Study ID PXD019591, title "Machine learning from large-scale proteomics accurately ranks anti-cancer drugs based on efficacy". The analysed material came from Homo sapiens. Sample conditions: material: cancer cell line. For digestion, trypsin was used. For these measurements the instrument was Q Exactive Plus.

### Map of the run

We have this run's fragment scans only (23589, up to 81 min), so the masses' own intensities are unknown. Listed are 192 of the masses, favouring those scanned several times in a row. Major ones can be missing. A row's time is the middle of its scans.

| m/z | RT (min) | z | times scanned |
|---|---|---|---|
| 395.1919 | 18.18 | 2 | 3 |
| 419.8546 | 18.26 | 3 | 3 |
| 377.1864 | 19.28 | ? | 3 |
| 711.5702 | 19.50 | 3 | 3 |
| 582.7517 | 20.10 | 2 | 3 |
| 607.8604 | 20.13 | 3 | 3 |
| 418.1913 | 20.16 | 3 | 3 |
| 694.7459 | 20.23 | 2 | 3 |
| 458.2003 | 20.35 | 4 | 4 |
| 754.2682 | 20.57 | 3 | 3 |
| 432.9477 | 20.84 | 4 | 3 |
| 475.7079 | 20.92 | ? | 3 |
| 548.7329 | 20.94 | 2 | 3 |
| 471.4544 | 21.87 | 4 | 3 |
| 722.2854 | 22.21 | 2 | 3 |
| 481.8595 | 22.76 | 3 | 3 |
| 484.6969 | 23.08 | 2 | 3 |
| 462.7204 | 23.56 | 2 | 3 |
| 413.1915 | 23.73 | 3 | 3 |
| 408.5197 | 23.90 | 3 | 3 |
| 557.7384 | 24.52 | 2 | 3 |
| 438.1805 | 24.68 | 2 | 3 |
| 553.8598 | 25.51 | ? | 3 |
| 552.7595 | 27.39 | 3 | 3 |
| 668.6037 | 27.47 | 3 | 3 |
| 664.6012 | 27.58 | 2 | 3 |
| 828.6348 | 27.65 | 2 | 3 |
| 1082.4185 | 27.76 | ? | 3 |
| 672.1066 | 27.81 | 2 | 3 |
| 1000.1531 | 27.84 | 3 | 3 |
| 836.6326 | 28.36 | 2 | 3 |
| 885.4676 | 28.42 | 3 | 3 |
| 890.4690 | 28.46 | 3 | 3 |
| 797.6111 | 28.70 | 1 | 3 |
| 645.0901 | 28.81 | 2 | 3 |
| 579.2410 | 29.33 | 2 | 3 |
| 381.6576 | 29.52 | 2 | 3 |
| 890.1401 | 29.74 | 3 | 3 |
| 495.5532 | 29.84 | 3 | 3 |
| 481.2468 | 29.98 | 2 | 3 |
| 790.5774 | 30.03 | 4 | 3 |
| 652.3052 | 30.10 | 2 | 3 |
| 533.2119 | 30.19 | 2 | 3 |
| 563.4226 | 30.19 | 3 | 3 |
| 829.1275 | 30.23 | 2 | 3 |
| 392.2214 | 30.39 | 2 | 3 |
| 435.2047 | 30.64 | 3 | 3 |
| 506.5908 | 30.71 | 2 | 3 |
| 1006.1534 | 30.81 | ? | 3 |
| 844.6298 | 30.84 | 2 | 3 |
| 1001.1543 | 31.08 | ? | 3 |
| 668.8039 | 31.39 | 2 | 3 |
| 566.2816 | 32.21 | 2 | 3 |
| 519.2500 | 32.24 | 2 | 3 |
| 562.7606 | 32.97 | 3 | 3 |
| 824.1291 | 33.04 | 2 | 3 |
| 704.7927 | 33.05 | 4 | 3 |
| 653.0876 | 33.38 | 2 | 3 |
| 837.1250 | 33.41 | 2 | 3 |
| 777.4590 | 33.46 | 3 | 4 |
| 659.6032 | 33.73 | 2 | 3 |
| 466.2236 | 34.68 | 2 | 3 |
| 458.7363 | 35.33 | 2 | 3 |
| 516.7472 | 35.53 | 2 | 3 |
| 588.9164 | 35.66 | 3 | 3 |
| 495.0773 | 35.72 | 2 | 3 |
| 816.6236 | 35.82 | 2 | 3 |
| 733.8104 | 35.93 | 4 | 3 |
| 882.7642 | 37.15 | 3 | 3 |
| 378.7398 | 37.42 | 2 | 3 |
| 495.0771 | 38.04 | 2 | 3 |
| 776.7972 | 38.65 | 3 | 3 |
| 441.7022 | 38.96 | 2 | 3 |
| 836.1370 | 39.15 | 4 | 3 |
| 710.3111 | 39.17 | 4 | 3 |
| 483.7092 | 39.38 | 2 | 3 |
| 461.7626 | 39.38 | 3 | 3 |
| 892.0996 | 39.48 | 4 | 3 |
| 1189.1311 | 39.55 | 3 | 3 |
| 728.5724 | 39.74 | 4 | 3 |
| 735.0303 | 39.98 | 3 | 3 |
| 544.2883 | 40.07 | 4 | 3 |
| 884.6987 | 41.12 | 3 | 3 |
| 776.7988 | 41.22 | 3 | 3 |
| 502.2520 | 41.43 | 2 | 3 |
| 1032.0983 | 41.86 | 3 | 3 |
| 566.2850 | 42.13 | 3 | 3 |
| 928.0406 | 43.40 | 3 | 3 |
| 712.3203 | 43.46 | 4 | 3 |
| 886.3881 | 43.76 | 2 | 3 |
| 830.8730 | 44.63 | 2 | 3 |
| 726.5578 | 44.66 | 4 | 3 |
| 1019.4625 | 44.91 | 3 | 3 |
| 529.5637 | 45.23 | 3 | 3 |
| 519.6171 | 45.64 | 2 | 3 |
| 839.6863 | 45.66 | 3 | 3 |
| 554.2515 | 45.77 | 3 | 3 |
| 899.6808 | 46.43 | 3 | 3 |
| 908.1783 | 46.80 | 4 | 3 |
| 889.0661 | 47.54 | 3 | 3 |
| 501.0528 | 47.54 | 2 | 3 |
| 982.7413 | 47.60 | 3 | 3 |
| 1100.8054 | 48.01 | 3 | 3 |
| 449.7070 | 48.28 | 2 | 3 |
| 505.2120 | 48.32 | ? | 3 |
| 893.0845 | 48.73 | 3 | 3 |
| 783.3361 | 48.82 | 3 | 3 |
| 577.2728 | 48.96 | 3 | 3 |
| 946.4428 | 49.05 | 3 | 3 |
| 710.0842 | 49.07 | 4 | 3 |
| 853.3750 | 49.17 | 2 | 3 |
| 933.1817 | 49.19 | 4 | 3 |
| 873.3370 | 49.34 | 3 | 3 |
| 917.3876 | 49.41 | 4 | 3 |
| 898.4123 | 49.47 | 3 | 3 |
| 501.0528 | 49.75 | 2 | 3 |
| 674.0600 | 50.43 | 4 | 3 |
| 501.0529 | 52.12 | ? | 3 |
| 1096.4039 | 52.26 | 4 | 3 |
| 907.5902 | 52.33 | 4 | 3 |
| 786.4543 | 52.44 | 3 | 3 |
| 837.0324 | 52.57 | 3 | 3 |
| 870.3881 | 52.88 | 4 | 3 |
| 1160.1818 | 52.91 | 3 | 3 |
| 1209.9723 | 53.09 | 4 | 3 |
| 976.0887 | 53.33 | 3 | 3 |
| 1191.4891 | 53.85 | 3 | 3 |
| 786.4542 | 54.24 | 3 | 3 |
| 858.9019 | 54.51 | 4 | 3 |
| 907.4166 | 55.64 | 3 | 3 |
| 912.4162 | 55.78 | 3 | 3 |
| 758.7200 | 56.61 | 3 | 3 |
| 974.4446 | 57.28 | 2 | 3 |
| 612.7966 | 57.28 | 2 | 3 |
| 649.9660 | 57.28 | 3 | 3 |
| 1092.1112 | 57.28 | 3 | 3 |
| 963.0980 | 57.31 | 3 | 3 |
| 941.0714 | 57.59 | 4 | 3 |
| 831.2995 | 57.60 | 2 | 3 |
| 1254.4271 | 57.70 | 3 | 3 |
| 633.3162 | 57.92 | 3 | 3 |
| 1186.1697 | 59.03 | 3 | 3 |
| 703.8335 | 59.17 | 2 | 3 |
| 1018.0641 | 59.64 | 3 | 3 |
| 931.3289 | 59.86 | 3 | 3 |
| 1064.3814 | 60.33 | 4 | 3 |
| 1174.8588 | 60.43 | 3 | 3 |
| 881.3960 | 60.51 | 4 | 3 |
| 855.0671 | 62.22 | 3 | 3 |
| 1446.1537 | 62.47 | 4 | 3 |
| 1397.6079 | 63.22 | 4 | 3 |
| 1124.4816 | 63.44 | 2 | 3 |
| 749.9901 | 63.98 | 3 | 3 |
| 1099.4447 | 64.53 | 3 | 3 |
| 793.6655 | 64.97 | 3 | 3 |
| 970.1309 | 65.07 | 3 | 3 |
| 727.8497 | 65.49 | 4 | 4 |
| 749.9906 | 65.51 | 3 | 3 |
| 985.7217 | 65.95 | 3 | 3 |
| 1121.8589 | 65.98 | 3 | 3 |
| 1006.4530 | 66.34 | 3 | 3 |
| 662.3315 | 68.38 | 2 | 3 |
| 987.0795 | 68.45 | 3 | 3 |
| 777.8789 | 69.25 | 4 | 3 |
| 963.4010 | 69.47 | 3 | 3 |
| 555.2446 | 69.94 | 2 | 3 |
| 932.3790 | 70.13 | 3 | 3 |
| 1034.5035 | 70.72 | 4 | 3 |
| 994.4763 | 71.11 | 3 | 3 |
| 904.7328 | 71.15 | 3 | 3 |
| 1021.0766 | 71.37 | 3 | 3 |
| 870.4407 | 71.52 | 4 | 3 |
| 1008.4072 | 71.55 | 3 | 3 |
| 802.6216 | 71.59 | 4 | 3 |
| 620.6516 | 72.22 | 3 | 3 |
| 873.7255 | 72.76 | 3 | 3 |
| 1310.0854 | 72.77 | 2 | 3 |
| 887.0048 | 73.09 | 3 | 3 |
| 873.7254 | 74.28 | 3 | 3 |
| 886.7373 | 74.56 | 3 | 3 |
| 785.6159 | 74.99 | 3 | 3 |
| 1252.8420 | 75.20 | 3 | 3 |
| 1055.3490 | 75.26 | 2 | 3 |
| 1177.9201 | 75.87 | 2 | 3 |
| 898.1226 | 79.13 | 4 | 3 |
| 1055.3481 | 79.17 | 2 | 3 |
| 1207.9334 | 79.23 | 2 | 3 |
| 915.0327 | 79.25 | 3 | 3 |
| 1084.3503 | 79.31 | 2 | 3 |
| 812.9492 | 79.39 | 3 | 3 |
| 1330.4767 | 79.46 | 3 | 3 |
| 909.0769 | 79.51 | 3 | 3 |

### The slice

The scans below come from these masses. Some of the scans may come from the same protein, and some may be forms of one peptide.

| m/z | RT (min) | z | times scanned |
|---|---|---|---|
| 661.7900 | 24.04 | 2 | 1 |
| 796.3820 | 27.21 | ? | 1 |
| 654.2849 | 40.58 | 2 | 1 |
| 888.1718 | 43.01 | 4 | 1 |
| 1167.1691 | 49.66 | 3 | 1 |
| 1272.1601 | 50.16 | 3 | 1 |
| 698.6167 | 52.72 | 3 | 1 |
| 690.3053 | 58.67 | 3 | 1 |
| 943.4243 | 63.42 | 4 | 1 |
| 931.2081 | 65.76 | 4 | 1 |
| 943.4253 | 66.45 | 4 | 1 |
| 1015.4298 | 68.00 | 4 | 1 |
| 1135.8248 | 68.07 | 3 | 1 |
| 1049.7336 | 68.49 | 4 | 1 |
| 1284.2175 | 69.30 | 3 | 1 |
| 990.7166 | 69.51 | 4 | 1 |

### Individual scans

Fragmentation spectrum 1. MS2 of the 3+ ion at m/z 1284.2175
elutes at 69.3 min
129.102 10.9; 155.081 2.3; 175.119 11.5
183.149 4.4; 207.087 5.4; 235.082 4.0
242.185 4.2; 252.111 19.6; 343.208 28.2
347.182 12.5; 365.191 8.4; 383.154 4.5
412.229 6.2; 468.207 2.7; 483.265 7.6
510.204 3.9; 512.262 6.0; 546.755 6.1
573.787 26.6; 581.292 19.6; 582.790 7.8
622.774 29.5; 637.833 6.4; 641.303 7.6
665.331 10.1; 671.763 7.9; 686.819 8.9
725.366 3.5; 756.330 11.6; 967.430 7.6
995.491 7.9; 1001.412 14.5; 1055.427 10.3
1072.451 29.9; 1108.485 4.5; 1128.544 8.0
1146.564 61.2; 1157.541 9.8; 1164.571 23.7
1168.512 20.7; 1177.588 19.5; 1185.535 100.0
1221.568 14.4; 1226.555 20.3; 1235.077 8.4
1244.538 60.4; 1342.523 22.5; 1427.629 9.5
Ion assignments:
y1	175.119
y3	343.208
y4	510.204
y12	1342.523
y12++	671.763
b2	252.111
b3	365.191
b4	512.262
b5	641.303
b6	756.330
b8	1001.412
b9	1072.451
b10	1185.535
y4-H3PO4	412.229
y5-H3PO4	483.265
y7-H3PO4	725.366
y12-H3PO4	1244.538
y12-H3PO4++	622.774
y13-H3PO4++	686.819
b2-NH3	235.082
b3-H2O	347.182
b9-NH3	1055.427
b10-NH3	1168.512
a10	1157.541
LK internal	242.185
Peptide call: HNLFEDNMALPSES[+79.9663]VSSLTDLKPPTGS[+79.9663]NQAS[+79.9663]PAR (confidence 0.15) or HNLFEDNMALPS[+79.9663]ESVSSLTDLKPPTGS[+79.9663]NQAS[+79.9663]PAR (confidence 0.15) or HNLFEDNMALPSESVSS[+79.9663]LTDLKPPTGS[+79.9663]NQAS[+79.9663]PAR (confidence 0.15) or HNLFEDNMALPSESVS[+79.9663]SLTDLKPPTGS[+79.9663]NQAS[+79.9663]PAR (confidence 0.15)
From: Protein Niban 1 (NIBAN1, Q9BZQ8), if the peptide is right

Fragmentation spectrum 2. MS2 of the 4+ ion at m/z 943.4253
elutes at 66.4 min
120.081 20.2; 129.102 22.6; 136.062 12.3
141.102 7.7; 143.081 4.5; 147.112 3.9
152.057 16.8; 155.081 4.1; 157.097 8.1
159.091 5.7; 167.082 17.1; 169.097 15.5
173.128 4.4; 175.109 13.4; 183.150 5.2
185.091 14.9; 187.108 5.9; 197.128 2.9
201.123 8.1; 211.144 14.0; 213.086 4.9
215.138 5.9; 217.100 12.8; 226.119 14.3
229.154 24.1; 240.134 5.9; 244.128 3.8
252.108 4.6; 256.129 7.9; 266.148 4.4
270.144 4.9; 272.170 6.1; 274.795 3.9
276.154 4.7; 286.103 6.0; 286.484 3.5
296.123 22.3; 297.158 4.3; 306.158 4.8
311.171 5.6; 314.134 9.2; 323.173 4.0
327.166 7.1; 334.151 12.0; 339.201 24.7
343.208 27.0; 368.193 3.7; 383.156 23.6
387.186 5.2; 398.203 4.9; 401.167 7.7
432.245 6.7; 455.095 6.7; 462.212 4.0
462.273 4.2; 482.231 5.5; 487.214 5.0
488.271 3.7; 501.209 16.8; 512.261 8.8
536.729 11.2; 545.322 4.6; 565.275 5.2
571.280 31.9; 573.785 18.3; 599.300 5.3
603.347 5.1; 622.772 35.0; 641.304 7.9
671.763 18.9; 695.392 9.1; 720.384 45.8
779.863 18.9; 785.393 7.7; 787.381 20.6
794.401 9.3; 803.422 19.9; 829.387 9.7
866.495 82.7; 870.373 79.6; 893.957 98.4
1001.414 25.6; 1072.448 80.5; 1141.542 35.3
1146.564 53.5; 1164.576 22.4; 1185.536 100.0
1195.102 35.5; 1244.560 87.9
Ion assignments:
y3	343.208
y12++	671.763
b2	252.108
b4	512.261
b5	641.304
b7	870.373
b8	1001.414
b8++	501.209
b9	1072.448
b9++	536.729
b10	1185.536
y12-H3PO4++	622.772
PTG internal	256.129
PSE-H2O internal	296.123
PSE internal	314.134
PSES internal	401.167
Imm-F	120.081
Peptide call: HNLFEDNMALPSESVSSLTDLKPPTGS[+79.9663]NQAS[+79.9663]PAR (confidence 0.50) or HNLFEDNMALPSESVSSLTDLKPPT[+79.9663]GSNQAS[+79.9663]PAR (confidence 0.35)
From: Protein Niban 1 (NIBAN1, Q9BZQ8)

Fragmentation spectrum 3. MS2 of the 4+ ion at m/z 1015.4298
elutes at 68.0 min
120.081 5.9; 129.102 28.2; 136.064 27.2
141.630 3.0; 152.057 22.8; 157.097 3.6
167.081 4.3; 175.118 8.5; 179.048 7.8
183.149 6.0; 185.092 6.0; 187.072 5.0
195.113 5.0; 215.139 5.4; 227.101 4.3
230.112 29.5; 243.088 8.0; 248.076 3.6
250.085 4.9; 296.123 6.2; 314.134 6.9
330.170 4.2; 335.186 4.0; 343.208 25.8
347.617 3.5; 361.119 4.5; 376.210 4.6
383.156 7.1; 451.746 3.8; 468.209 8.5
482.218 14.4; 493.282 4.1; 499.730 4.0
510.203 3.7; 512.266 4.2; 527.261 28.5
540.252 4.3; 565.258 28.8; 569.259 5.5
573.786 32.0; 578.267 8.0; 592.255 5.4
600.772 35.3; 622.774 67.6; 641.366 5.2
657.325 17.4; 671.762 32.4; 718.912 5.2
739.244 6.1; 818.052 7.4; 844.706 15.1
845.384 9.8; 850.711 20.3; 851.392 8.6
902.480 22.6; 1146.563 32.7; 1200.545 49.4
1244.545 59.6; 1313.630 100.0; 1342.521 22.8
Ion assignments:
y1	175.118
y3	343.208
y4	510.203
y12	1342.521
y12++	671.762
b4	493.282
b8++	499.730
b9++	565.258
b10	1200.545
b10++	600.772
b11	1313.630
b11++	657.325
y12-H3PO4	1244.545
y12-H3PO4++	622.774
y16-H3PO4++	851.392
b10-NH3++	592.255
PS-CO internal	157.097
PS-H2O internal	167.081
PS internal	185.092
PP internal	195.113
LT internal	215.139
PSE-H2O internal	296.123
PSE internal	314.134
DNM internal	361.119
Imm-F	120.081
Peptide call: KHNLFEDNMALPSES[+79.9663]VS[+79.9663]SLTDLKPPTGS[+79.9663]NQAS[+79.9663]PAR (confidence 0.10) or KHNLFEDNMALPSESVS[+79.9663]S[+79.9663]LTDLKPPTGS[+79.9663]NQAS[+79.9663]PAR (confidence 0.10) or KHNLFEDNMALPSES[+79.9663]VSS[+79.9663]LTDLKPPTGS[+79.9663]NQAS[+79.9663]PAR (confidence 0.10) or KHNLFEDNMALPS[+79.9663]ESVS[+79.9663]SLTDLKPPTGS[+79.9663]NQAS[+79.9663]PAR (confidence 0.10)
From: Protein Niban 1 (NIBAN1, Q9BZQ8), if the peptide is right

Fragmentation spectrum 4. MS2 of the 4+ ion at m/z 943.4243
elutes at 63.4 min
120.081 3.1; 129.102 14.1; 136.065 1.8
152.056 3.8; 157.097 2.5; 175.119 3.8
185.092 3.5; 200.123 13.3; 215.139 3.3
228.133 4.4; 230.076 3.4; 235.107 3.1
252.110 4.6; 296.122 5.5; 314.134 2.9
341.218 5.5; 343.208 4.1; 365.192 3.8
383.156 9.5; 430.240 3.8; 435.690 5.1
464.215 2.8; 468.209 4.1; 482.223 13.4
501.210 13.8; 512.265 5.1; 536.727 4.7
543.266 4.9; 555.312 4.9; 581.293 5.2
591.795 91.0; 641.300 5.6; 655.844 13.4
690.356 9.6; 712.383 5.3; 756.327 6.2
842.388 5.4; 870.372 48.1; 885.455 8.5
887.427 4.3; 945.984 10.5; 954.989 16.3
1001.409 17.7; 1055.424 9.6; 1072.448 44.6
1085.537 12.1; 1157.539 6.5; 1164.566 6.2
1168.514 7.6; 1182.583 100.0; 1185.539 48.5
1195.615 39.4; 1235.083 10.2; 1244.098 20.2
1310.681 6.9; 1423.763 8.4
Ion assignments:
y1	175.119
y3	343.208
y4	430.240
y9	887.427
y11	1085.537
y11++	543.266
y12	1182.583
y12++	591.795
y13	1310.681
y13++	655.844
y14	1423.763
y14++	712.383
b2	252.110
b3	365.192
b4	512.265
b5	641.300
b6	756.327
b7	870.372
b7++	435.690
b8	1001.409
b8++	501.210
b9	1072.448
b9++	536.727
b10	1185.539
y12-H2O	1164.566
y19-H3PO4++	954.989
b9-NH3	1055.424
b10-NH3	1168.514
a10	1157.539
SP-CO internal	157.097
SP internal	185.092
LT internal	215.139
NL internal	228.133
DN internal	230.076
Imm-F	120.081
Peptide call: HNLFEDNMALPS[+79.9663]ESVSS[+79.9663]LTDLKPPTGSNQASPAR (confidence 0.25) or HNLFEDNMALPSES[+79.9663]VSS[+79.9663]LTDLKPPTGSNQASPAR (confidence 0.25) or HNLFEDNMALPS[+79.9663]ESVS[+79.9663]SLTDLKPPTGSNQASPAR (confidence 0.20) or HNLFEDNMALPSES[+79.9663]VS[+79.9663]SLTDLKPPTGSNQASPAR (confidence 0.15)
From: Protein Niban 1 (NIBAN1, Q9BZQ8)

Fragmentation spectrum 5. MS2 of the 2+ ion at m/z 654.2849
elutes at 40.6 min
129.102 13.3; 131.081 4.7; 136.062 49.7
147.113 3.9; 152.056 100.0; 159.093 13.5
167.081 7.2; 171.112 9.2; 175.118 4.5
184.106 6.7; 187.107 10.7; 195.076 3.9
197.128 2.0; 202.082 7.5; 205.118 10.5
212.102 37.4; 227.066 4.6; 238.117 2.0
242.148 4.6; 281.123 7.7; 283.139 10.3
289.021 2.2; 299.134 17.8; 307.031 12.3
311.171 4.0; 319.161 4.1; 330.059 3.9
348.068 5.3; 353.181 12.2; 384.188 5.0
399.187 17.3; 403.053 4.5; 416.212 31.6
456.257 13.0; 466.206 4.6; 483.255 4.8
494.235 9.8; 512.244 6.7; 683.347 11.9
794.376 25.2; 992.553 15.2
Ion assignments:
y2	205.118
y3	319.161
y4	416.212
b2	171.112
b3	242.148
y2-H2O	187.107
y4-NH3	399.187
b4-H2O	311.171
b6-H3PO4	512.244
b9-H3PO4	794.376
PNS-H2O internal	281.123
PGQ internal	283.139
PNS internal	299.134
PGQPN internal	494.235
Peptide call: LGASNS[+79.9663]PGQPNSV (confidence 0.95)
From: RNA-binding protein 25 (RBM25, P49756)

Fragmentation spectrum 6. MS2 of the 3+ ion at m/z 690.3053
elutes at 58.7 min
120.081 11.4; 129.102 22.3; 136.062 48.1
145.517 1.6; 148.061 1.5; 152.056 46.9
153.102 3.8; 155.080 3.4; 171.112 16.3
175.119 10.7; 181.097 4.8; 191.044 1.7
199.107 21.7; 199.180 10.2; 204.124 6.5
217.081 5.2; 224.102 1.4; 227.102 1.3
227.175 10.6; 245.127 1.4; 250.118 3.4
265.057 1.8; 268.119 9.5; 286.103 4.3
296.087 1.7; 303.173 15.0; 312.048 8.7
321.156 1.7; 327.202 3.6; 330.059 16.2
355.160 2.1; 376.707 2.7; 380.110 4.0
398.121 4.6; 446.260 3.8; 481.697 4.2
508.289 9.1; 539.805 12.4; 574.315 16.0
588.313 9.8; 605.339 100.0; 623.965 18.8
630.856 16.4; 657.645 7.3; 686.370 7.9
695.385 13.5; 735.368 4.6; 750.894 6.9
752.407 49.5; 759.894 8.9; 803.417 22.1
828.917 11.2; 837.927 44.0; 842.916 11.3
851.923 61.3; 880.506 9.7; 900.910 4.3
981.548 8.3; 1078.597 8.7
Ion assignments:
y1	175.119
y4	508.289
y5	605.339
y5++	303.173
y6	752.407
y6++	376.707
y7	880.506
y8	981.548
y9	1078.597
y9++	539.805
y2-NH3	321.156
y5-NH3	588.313
y10-H3PO4++	574.315
y11-H3PO4++	630.856
y12-H3PO4++	695.385
y13-H3PO4++	759.894
y14-H3PO4++	803.417
b2-H3PO4	181.097
b4-H3PO4	355.160
precursor-H3PO4+++	657.645
PG internal	155.080
GL internal	171.112
PT internal	199.107
SE internal	217.081
FP internal	245.127
S[+79.9663]P internal	265.057
PTK internal	327.202
Imm-F	120.081
Peptide call: T[+79.9663]PSSEEIS[+79.9663]PTKFPGLYR (confidence 0.65) or TPS[+79.9663]SEEIS[+79.9663]PTKFPGLYR (confidence 0.30)
From: RalA-binding protein 1 (RALBP1, Q15311)

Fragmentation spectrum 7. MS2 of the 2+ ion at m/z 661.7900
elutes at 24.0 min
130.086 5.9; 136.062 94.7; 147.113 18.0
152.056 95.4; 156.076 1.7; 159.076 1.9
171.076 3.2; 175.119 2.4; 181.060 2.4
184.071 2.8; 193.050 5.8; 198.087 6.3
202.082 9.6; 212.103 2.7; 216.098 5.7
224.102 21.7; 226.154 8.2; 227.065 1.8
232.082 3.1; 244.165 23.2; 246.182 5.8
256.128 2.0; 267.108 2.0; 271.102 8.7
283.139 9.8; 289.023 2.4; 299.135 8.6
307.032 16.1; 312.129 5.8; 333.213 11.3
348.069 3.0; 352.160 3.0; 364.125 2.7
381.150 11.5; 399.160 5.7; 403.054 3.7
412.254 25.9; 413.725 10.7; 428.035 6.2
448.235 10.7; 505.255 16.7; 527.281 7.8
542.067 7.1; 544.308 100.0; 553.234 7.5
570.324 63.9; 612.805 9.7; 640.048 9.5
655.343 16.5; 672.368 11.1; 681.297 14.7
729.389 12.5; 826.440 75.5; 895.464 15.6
Ion assignments:
y1	147.113
y2	246.182
y3	333.213
y5	544.308
y6	672.368
y7	729.389
y8	826.440
y8++	413.725
b3	216.098
y1-NH3	130.086
y5-NH3	527.281
y6-NH3	655.343
y9-H3PO4	895.464
y9-H3PO4++	448.235
y10-H3PO4++	505.255
b3-H2O	198.087
b4-H2O	312.129
b5-H3PO4	399.160
b7-H3PO4	553.234
b8-H3PO4	681.297
precursor-H3PO4++	612.805
AS internal	159.076
SN-H2O internal	184.071
SN internal	202.082
PN internal	212.103
PGQ internal	283.139
PNS internal	299.135
Peptide call: GASNS[+79.9663]PGQPNSVK (confidence 0.99)
From: RNA-binding protein 25 (RBM25, P49756)

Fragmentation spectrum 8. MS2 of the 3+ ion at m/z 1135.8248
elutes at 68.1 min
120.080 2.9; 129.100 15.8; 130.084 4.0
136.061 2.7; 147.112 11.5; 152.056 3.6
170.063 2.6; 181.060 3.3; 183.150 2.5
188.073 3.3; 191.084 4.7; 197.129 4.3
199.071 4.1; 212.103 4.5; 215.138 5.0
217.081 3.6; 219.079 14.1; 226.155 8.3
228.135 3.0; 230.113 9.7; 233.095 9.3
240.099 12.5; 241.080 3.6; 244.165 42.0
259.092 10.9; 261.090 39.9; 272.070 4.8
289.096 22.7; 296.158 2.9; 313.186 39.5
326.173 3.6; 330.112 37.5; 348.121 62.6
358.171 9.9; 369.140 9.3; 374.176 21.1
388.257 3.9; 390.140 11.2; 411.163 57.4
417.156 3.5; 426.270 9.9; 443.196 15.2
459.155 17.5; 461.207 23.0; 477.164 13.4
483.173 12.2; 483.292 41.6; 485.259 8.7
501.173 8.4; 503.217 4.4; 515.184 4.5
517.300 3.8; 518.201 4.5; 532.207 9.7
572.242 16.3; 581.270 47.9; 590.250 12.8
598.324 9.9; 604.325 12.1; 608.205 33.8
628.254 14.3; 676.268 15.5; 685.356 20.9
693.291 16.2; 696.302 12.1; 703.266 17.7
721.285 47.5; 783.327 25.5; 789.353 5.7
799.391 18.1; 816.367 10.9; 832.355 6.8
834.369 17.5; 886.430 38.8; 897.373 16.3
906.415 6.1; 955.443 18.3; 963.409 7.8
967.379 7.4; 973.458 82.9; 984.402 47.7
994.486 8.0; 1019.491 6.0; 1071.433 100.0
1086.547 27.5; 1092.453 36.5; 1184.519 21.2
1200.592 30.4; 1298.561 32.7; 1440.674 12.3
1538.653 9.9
Ion assignments:
y1	147.112
y2	244.165
y3	411.163
y5	581.270
y6	696.302
y7	783.327
y8	897.373
y9	984.402
y10	1071.433
y11	1184.519
y12	1298.561
b2	261.090
b3	348.121
b5	608.205
b6	721.285
b7	834.369
b8	963.409
b9	1092.453
y1-NH3	130.084
y2-H2O	226.155
y3-H3PO4	313.186
y4-H3PO4	426.270
y5-H3PO4	483.292
y6-H3PO4	598.324
y7-H3PO4	685.356
y8-H3PO4	799.391
y9-H3PO4	886.430
y9-NH3	967.379
y10-H3PO4	973.458
y11-H3PO4	1086.547
y12-H3PO4	1200.592
b3-H2O	330.112
b7-H2O	816.367
a2	233.095
a6	693.291
SM-CO internal	191.084
ES-H2O internal	199.071
QT-H2O internal	212.103
ES internal	217.081
SM internal	219.079
NL internal	228.135
QT internal	230.113
EE-H2O internal	241.080
EE internal	259.092
QC[+57.0215] internal	289.096
QTQ internal	358.171
MEI internal	374.176
C[+57.0215]QT internal	390.140
QC[+57.0215]Q internal	417.156
SMEI internal	461.207
ESME internal	477.164
EIIE internal	485.259
QC[+57.0215]QT internal	518.201
Peptide call: MESMEIIEEIQC[+57.0215]QTQQENLSSNSDGIS[+79.9663]PK (confidence 0.95)
From: Serine/threonine-protein kinase ATR (ATR, Q13535)

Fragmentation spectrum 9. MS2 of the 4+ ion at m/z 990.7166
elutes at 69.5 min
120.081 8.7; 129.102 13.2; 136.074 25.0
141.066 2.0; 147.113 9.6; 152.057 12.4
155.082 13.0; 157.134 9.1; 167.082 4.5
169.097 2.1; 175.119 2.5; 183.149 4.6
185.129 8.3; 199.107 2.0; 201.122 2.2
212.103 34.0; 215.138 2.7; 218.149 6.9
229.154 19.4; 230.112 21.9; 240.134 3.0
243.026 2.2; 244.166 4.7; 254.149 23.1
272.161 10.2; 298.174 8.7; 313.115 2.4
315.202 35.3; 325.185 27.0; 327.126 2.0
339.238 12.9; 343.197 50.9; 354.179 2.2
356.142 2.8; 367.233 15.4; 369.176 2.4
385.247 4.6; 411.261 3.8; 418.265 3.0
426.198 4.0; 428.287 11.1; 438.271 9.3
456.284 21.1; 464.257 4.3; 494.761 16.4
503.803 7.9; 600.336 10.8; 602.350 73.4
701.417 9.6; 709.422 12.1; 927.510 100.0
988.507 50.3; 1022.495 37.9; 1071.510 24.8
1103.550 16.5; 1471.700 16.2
Ion assignments:
y1	147.113
y2	218.149
y4	418.265
y6	602.350
y7	701.417
y9	927.510
y9++	464.257
b3	230.112
b4	343.197
b5	456.284
b8	709.422
y1-H2O	129.102
y2-NH3	201.122
y18-H3PO4++	1022.495
b2-H2O	141.066
b3-H2O	212.103
b4-H2O	325.185
b5-H2O	438.271
a4	315.202
a5	428.287
PG internal	155.082
AI-CO internal	157.134
AI internal	185.129
TL internal	215.138
PGV internal	254.149
SAI internal	272.161
LPGV internal	367.233
SAIL internal	385.247
Imm-F	120.081
Peptide call: ASAILPGVLGS[+79.9663]ETLSNEVFQES[+79.9663]EEEKQPEVPSSLAK (confidence 0.35) or ASAILPGVLGSETLS[+79.9663]NEVFQES[+79.9663]EEEKQPEVPSSLAK (confidence 0.30) or ASAILPGVLGSET[+79.9663]LSNEVFQES[+79.9663]EEEKQPEVPSSLAK (confidence 0.20)
From: Protein Niban 1 (NIBAN1, Q9BZQ8)

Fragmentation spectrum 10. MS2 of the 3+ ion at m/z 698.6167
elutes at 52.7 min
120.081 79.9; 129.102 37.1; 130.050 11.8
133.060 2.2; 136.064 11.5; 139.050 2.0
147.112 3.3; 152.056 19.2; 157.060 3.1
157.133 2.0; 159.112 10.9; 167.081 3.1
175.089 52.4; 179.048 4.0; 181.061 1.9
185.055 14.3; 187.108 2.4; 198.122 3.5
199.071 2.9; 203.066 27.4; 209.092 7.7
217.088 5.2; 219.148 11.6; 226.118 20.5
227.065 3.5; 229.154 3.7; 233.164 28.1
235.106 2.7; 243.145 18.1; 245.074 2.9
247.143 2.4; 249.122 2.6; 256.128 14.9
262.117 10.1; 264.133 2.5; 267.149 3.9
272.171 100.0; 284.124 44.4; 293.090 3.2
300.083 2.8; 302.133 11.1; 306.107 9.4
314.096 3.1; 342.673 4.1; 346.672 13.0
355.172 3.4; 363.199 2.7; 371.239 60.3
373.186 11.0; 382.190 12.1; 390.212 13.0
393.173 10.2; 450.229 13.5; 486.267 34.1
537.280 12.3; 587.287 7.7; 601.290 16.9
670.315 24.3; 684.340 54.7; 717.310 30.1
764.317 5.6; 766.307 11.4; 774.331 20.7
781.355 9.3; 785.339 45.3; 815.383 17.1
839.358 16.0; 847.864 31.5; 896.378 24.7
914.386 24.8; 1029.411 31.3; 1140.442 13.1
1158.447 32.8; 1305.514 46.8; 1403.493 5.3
Ion assignments:
y2	272.171
y3	371.239
y4	486.267
y5	601.290
y11	1403.493
y12++	766.307
b2	203.066
b3	302.133
y6-H3PO4	670.315
y7-H3PO4	785.339
y7-H3PO4++	393.173
y8-H3PO4	914.386
y9-H3PO4	1029.411
y10-H3PO4	1158.447
y11-H3PO4	1305.514
y12-H3PO4++	717.310
y13-H3PO4++	774.331
y14-H3PO4++	847.864
b2-H2O	185.055
b3-H2O	284.124
SV-CO internal	159.112
SV internal	187.108
VF-CO internal	219.148
ED-H2O internal	227.065
NK internal	243.145
ED internal	245.074
VF internal	247.143
FN internal	262.117
FNK internal	390.212
FNKF internal	537.280
Imm-F	120.081
Peptide call: DSVFNKFEDEDS[+79.9663]DDVPR (confidence 0.99)
From: RNA-binding protein 25 (RBM25, P49756)

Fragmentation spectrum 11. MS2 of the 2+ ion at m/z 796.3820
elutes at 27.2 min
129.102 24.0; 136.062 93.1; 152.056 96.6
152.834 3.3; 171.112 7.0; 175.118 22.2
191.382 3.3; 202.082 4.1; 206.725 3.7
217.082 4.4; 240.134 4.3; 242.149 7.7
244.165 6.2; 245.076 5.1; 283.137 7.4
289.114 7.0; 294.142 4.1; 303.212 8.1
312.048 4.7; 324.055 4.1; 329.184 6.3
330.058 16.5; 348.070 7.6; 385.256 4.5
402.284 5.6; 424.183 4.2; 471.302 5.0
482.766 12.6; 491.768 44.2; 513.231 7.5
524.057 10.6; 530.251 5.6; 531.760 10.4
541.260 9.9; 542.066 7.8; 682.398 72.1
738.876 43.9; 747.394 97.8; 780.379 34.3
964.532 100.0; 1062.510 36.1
Ion assignments:
y1	175.118
y2	303.212
y3	402.284
y6	780.379
y9	1062.510
y9++	531.760
b2	171.112
b3	242.149
b4	329.184
b6	530.251
y3-NH3	385.256
y4-H3PO4	471.302
y6-H3PO4	682.398
y9-H3PO4	964.532
y9-H3PO4++	482.766
b6-NH3	513.231
precursor-H3PO4++	747.394
SN internal	202.082
SNS internal	289.114
Peptide call: LGASNSPGQPNS[+79.9663]VKR (confidence 0.99)
From: RNA-binding protein 25 (RBM25, P49756)

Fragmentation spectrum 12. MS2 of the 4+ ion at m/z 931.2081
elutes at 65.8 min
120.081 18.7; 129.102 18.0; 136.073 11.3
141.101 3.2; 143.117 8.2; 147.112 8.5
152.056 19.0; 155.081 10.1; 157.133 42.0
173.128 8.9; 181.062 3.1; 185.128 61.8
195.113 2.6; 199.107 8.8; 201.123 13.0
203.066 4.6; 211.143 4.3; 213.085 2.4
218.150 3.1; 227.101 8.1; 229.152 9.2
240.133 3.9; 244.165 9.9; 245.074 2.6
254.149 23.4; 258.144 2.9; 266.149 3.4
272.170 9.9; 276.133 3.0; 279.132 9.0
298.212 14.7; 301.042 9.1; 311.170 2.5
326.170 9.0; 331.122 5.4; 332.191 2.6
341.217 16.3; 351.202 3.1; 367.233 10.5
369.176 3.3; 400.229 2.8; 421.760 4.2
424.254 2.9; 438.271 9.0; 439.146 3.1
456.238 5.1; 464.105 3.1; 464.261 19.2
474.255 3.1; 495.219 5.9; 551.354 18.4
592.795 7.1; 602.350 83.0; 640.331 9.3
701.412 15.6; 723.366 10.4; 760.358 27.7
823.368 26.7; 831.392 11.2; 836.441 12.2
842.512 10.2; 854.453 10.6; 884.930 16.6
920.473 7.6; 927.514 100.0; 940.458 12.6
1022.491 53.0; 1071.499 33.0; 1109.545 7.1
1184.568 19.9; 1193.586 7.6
Ion assignments:
y1	147.112
y2	218.150
y6	602.350
y7	701.412
y9	927.514
y9++	464.261
b2	185.128
b3	298.212
b6	551.354
y1-H2O	129.102
y2-NH3	201.123
y16-H3PO4++	884.930
y18-H3PO4++	1022.491
a2	157.133
PG internal	155.081
PE-CO internal	199.107
LP internal	211.143
PE internal	227.101
EK-H2O internal	240.133
PGV internal	254.149
EK internal	258.144
FQ internal	276.133
PEV internal	326.170
SNE internal	331.122
LPGV internal	367.233
PGVLG internal	424.254
Imm-F	120.081
Peptide call: AILPGVLGSETLSNEVFQES[+79.9663]EEEKQPEVPSSLAK (confidence 0.90)
From: Protein Niban 1 (NIBAN1, Q9BZQ8)

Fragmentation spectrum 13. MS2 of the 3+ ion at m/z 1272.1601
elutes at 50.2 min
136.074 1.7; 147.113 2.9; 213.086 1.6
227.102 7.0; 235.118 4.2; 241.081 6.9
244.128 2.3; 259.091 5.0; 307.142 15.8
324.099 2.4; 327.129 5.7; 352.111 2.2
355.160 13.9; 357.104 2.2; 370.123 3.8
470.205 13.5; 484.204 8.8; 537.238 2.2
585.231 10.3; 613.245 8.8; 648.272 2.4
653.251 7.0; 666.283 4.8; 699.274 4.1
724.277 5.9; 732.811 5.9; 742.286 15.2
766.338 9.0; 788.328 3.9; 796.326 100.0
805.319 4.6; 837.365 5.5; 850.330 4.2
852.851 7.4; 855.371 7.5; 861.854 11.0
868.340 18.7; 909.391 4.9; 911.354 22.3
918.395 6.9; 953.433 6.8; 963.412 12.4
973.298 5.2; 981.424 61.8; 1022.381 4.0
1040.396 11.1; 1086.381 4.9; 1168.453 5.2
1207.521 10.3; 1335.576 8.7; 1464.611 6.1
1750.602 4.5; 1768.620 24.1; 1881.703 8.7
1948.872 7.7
Ion assignments:
y1	147.113
y2	307.142
y3	470.205
y4	585.231
y5	699.274
y6	796.326
y7	911.354
y8	1040.396
y9	1168.453
b6	537.238
b7	666.283
b9	868.340
b10	981.424
b12	1207.521
b13	1335.576
b14	1464.611
b14++	732.811
b16++	861.854
b17++	918.395
b18	1948.872
y8-H2O	1022.381
y15-H3PO4	1768.620
y16-H3PO4	1881.703
b7-H2O	648.272
b9-H2O	850.330
b10-H2O	963.412
b15-H2O++	788.328
b16-H2O++	852.851
b17-H2O++	909.391
a10	953.433
DP internal	213.086
PE internal	227.102
PH internal	235.118
EE-H2O internal	241.081
EE internal	259.091
YC[+57.0215] internal	324.099
DPN internal	327.129
PEQ internal	355.160
PEQE internal	484.204
PEQEE internal	613.245
PHSESD internal	653.251
PEQEEE internal	742.286
Imm-Y	136.074
Peptide call: GSAPHSESDLPEQEEEILGS[+79.9663]DDDEQEDPNDYC[+57.0215]K (confidence 0.99)
From: SRSF protein kinase 1 (SRPK1, Q96SB4)

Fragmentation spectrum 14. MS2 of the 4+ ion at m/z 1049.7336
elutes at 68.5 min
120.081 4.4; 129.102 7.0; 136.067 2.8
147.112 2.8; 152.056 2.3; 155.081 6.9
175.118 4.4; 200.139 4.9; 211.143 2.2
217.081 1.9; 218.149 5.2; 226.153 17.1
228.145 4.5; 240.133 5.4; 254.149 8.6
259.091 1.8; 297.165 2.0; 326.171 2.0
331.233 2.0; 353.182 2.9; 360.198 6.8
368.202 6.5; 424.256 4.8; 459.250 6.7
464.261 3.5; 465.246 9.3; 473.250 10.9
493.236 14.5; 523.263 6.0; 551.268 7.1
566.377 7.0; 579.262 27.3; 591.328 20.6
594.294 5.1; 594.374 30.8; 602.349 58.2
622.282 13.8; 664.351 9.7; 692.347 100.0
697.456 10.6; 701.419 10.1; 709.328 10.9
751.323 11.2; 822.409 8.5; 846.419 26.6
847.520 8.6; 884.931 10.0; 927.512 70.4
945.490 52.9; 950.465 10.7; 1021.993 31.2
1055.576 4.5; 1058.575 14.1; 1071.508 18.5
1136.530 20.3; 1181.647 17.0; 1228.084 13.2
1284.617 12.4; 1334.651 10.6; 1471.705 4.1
Ion assignments:
y1	147.112
y2	218.149
y3	331.233
y6	602.349
y7	701.419
y9	927.512
y9++	464.261
y10	1055.576
b2	228.145
b5	579.262
b6	692.347
b8	846.419
b9	945.490
b9++	473.250
b10	1058.575
y1-H2O	129.102
y2-H2O	200.139
y16-H3PO4++	884.931
b3-H3PO4	297.165
b4-H3PO4	368.202
b6-H3PO4	594.374
b9-H3PO4	847.520
b9-H3PO4++	424.256
a5	551.268
a6	664.351
PG internal	155.081
LP internal	211.143
PGV internal	254.149
EE internal	259.091
PEV internal	326.171
Imm-F	120.081
Peptide call: RAS[+79.9663]AILPGVLGS[+79.9663]ETLSNEVFQES[+79.9663]EEEKQPEVPSSLAK (confidence 0.35) or RAS[+79.9663]AILPGVLGSETLS[+79.9663]NEVFQES[+79.9663]EEEKQPEVPSSLAK (confidence 0.30) or RAS[+79.9663]AILPGVLGSET[+79.9663]LSNEVFQES[+79.9663]EEEKQPEVPSSLAK (confidence 0.15)
From: Protein Niban 1 (NIBAN1, Q9BZQ8), if the peptide is right

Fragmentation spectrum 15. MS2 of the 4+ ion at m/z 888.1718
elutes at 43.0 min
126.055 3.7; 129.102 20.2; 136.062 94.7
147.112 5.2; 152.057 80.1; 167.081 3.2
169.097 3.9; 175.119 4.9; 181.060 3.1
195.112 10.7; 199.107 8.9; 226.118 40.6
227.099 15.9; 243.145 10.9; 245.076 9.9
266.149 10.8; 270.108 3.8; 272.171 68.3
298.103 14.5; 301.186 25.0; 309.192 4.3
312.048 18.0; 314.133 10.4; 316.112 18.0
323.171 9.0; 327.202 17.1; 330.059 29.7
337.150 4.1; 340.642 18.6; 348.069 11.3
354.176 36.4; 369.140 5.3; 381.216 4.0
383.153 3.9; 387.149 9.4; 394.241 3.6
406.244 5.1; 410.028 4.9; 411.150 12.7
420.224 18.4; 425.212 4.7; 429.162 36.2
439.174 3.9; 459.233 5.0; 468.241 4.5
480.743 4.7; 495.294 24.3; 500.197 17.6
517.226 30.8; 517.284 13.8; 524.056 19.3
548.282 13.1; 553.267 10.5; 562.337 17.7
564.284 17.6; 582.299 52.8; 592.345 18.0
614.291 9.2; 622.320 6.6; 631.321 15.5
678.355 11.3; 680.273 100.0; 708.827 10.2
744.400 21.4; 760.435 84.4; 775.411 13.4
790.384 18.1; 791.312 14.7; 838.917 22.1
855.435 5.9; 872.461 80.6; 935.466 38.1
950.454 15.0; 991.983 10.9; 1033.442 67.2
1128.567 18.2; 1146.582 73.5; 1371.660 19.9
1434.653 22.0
Ion assignments:
y1	175.119
y2	272.171
y3	439.174
y6	680.273
y6++	340.642
y9	1033.442
y9++	517.226
b2	245.076
b3	316.112
b4	387.149
b12	1146.582
b13++	622.320
b27++	1371.660
y6-H3PO4	582.299
y7-NH3	791.312
y9-H3PO4	935.466
y9-H3PO4++	468.241
y14-H3PO4	1434.653
b3-H2O	298.103
b4-H2O	369.140
b10-H2O++	480.743
b12-H2O	1128.567
PAP internal	266.149
PTK-H2O internal	309.192
PES internal	314.133
PPQ internal	323.171
PTK internal	327.202
PQQ internal	354.176
KPAP internal	394.241
PPPQ internal	420.224
APQQ internal	425.212
PESD internal	429.162
PTKPA internal	495.294
PESDA internal	500.197
PTKPAP internal	592.345
PPPPQN internal	631.321
PPQNLQ internal	678.355
Peptide call: EDAAPTKPAPPAPPPPQNLQPESDAPQQPGSS[+79.9663]PR (confidence 0.75) or EDAAPTKPAPPAPPPPQNLQPESDAPQQPGS[+79.9663]SPR (confidence 0.10)
From: Nuclear receptor corepressor 2 (NCOR2, Q9Y618)

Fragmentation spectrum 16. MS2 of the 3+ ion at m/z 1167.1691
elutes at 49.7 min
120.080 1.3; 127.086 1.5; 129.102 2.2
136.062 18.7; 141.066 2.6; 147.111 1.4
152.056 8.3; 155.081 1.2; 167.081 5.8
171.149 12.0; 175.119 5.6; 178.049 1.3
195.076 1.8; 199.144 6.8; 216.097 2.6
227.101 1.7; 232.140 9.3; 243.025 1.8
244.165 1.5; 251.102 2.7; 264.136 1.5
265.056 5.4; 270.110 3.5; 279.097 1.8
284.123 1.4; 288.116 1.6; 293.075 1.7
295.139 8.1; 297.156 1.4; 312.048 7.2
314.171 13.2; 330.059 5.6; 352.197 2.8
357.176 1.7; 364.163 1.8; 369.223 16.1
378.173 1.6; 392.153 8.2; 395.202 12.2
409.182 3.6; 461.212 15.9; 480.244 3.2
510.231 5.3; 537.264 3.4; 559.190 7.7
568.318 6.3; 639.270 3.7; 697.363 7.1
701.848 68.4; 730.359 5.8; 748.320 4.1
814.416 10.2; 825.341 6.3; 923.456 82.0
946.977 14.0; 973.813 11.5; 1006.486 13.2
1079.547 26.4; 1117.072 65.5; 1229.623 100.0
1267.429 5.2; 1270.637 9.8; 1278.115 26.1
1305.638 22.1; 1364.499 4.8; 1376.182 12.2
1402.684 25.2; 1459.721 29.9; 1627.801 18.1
Ion assignments:
y1	175.119
y3	369.223
y5	568.318
y6	697.363
y8	923.456
y10	1079.547
y12	1305.638
y13	1402.684
y13++	701.848
y14	1459.721
y14++	730.359
y16	1627.801
b3	288.116
y3-NH3	352.197
y19-H3PO4++	946.977
y22-H3PO4++	1117.072
y24-H3PO4++	1229.623
b2-H2O	141.066
b3-H2O	270.110
PG-CO internal	127.086
PG internal	155.081
EP internal	227.101
PS[+79.9663] internal	265.056
PEG internal	284.123
AQP internal	297.156
PPEGV internal	480.244
Peptide call: GTEPS[+79.9663]PGGT[+79.9663]PQPSRPVS[+79.9663]PAGPPEGVPEEAQPPR (confidence 0.75) or GTEPS[+79.9663]PGGT[+79.9663]PQPS[+79.9663]RPVSPAGPPEGVPEEAQPPR (confidence 0.05) or GT[+79.9663]EPS[+79.9663]PGGTPQPSRPVS[+79.9663]PAGPPEGVPEEAQPPR (confidence 0.05)
From: B-cell CLL/lymphoma 7 protein family member C (BCL7C, Q8WUZ0)

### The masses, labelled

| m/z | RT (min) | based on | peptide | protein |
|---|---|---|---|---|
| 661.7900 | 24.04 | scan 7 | GASNS[+79.9663]PGQPNSVK | RBM25 |
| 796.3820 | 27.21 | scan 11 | LGASNSPGQPNS[+79.9663]VKR | RBM25 |
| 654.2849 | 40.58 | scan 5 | LGASNS[+79.9663]PGQPNSV | RBM25 |
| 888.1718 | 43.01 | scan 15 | EDAAPTKPAPPAPPPPQNLQPESDAPQQPGSS[+79.9663]PR (site uncertain) | NCOR2 |
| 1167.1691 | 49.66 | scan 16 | GTEPS[+79.9663]PGGT[+79.9663]PQPSRPVS[+79.9663]PAGPPEGVPEEAQPPR (site uncertain) | BCL7C |
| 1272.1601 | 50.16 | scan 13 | GSAPHSESDLPEQEEEILGS[+79.9663]DDDEQEDPNDYC[+57.0215]K | SRPK1 |
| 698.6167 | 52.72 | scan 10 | DSVFNKFEDEDS[+79.9663]DDVPR | RBM25 |
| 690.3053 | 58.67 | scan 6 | T[+79.9663]PSSEEIS[+79.9663]PTKFPGLYR (site uncertain) | RALBP1 |
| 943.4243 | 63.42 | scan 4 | HNLFEDNMALPS[+79.9663]ESVSS[+79.9663]LTDLKPPTGSNQASPAR (site uncertain) | NIBAN1 |
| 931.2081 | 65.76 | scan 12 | AILPGVLGSETLSNEVFQES[+79.9663]EEEKQPEVPSSLAK | NIBAN1 |
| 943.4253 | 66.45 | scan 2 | HNLFEDNMALPSESVSSLTDLKPPTGS[+79.9663]NQAS[+79.9663]PAR (site uncertain) | NIBAN1 |
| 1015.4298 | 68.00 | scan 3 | KHNLFEDNMALPSES[+79.9663]VS[+79.9663]SLTDLKPPTGS[+79.9663]NQAS[+79.9663]PAR (only a guess) | NIBAN1, if the peptide is right |
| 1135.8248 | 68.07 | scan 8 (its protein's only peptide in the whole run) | MESMEIIEEIQC[+57.0215]QTQQENLSSNSDGIS[+79.9663]PK | ATR (rests on one peptide) |
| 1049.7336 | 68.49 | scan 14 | RAS[+79.9663]AILPGVLGS[+79.9663]ETLSNEVFQES[+79.9663]EEEKQPEVPSSLAK (only a guess) | NIBAN1, if the peptide is right |
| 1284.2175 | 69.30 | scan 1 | HNLFEDNMALPSES[+79.9663]VSSLTDLKPPTGS[+79.9663]NQAS[+79.9663]PAR (only a guess) | NIBAN1, if the peptide is right |
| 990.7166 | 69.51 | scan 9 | ASAILPGVLGS[+79.9663]ETLSNEVFQES[+79.9663]EEEKQPEVPSSLAK (site uncertain) | NIBAN1 |

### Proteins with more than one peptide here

- Scans 2, 4, 9 and 12: 3 peptides of Protein Niban 1 (NIBAN1, Q9BZQ8). These scans cover residues 566-599 and 601-636 of its 928 residues. Scans 1, 3 and 14 may belong here too.
- Scans 5, 7, 10 and 11: 4 peptides of RNA-binding protein 25 (RBM25, P49756). These scans cover residues 672-686 and 692-708 of its 843 residues.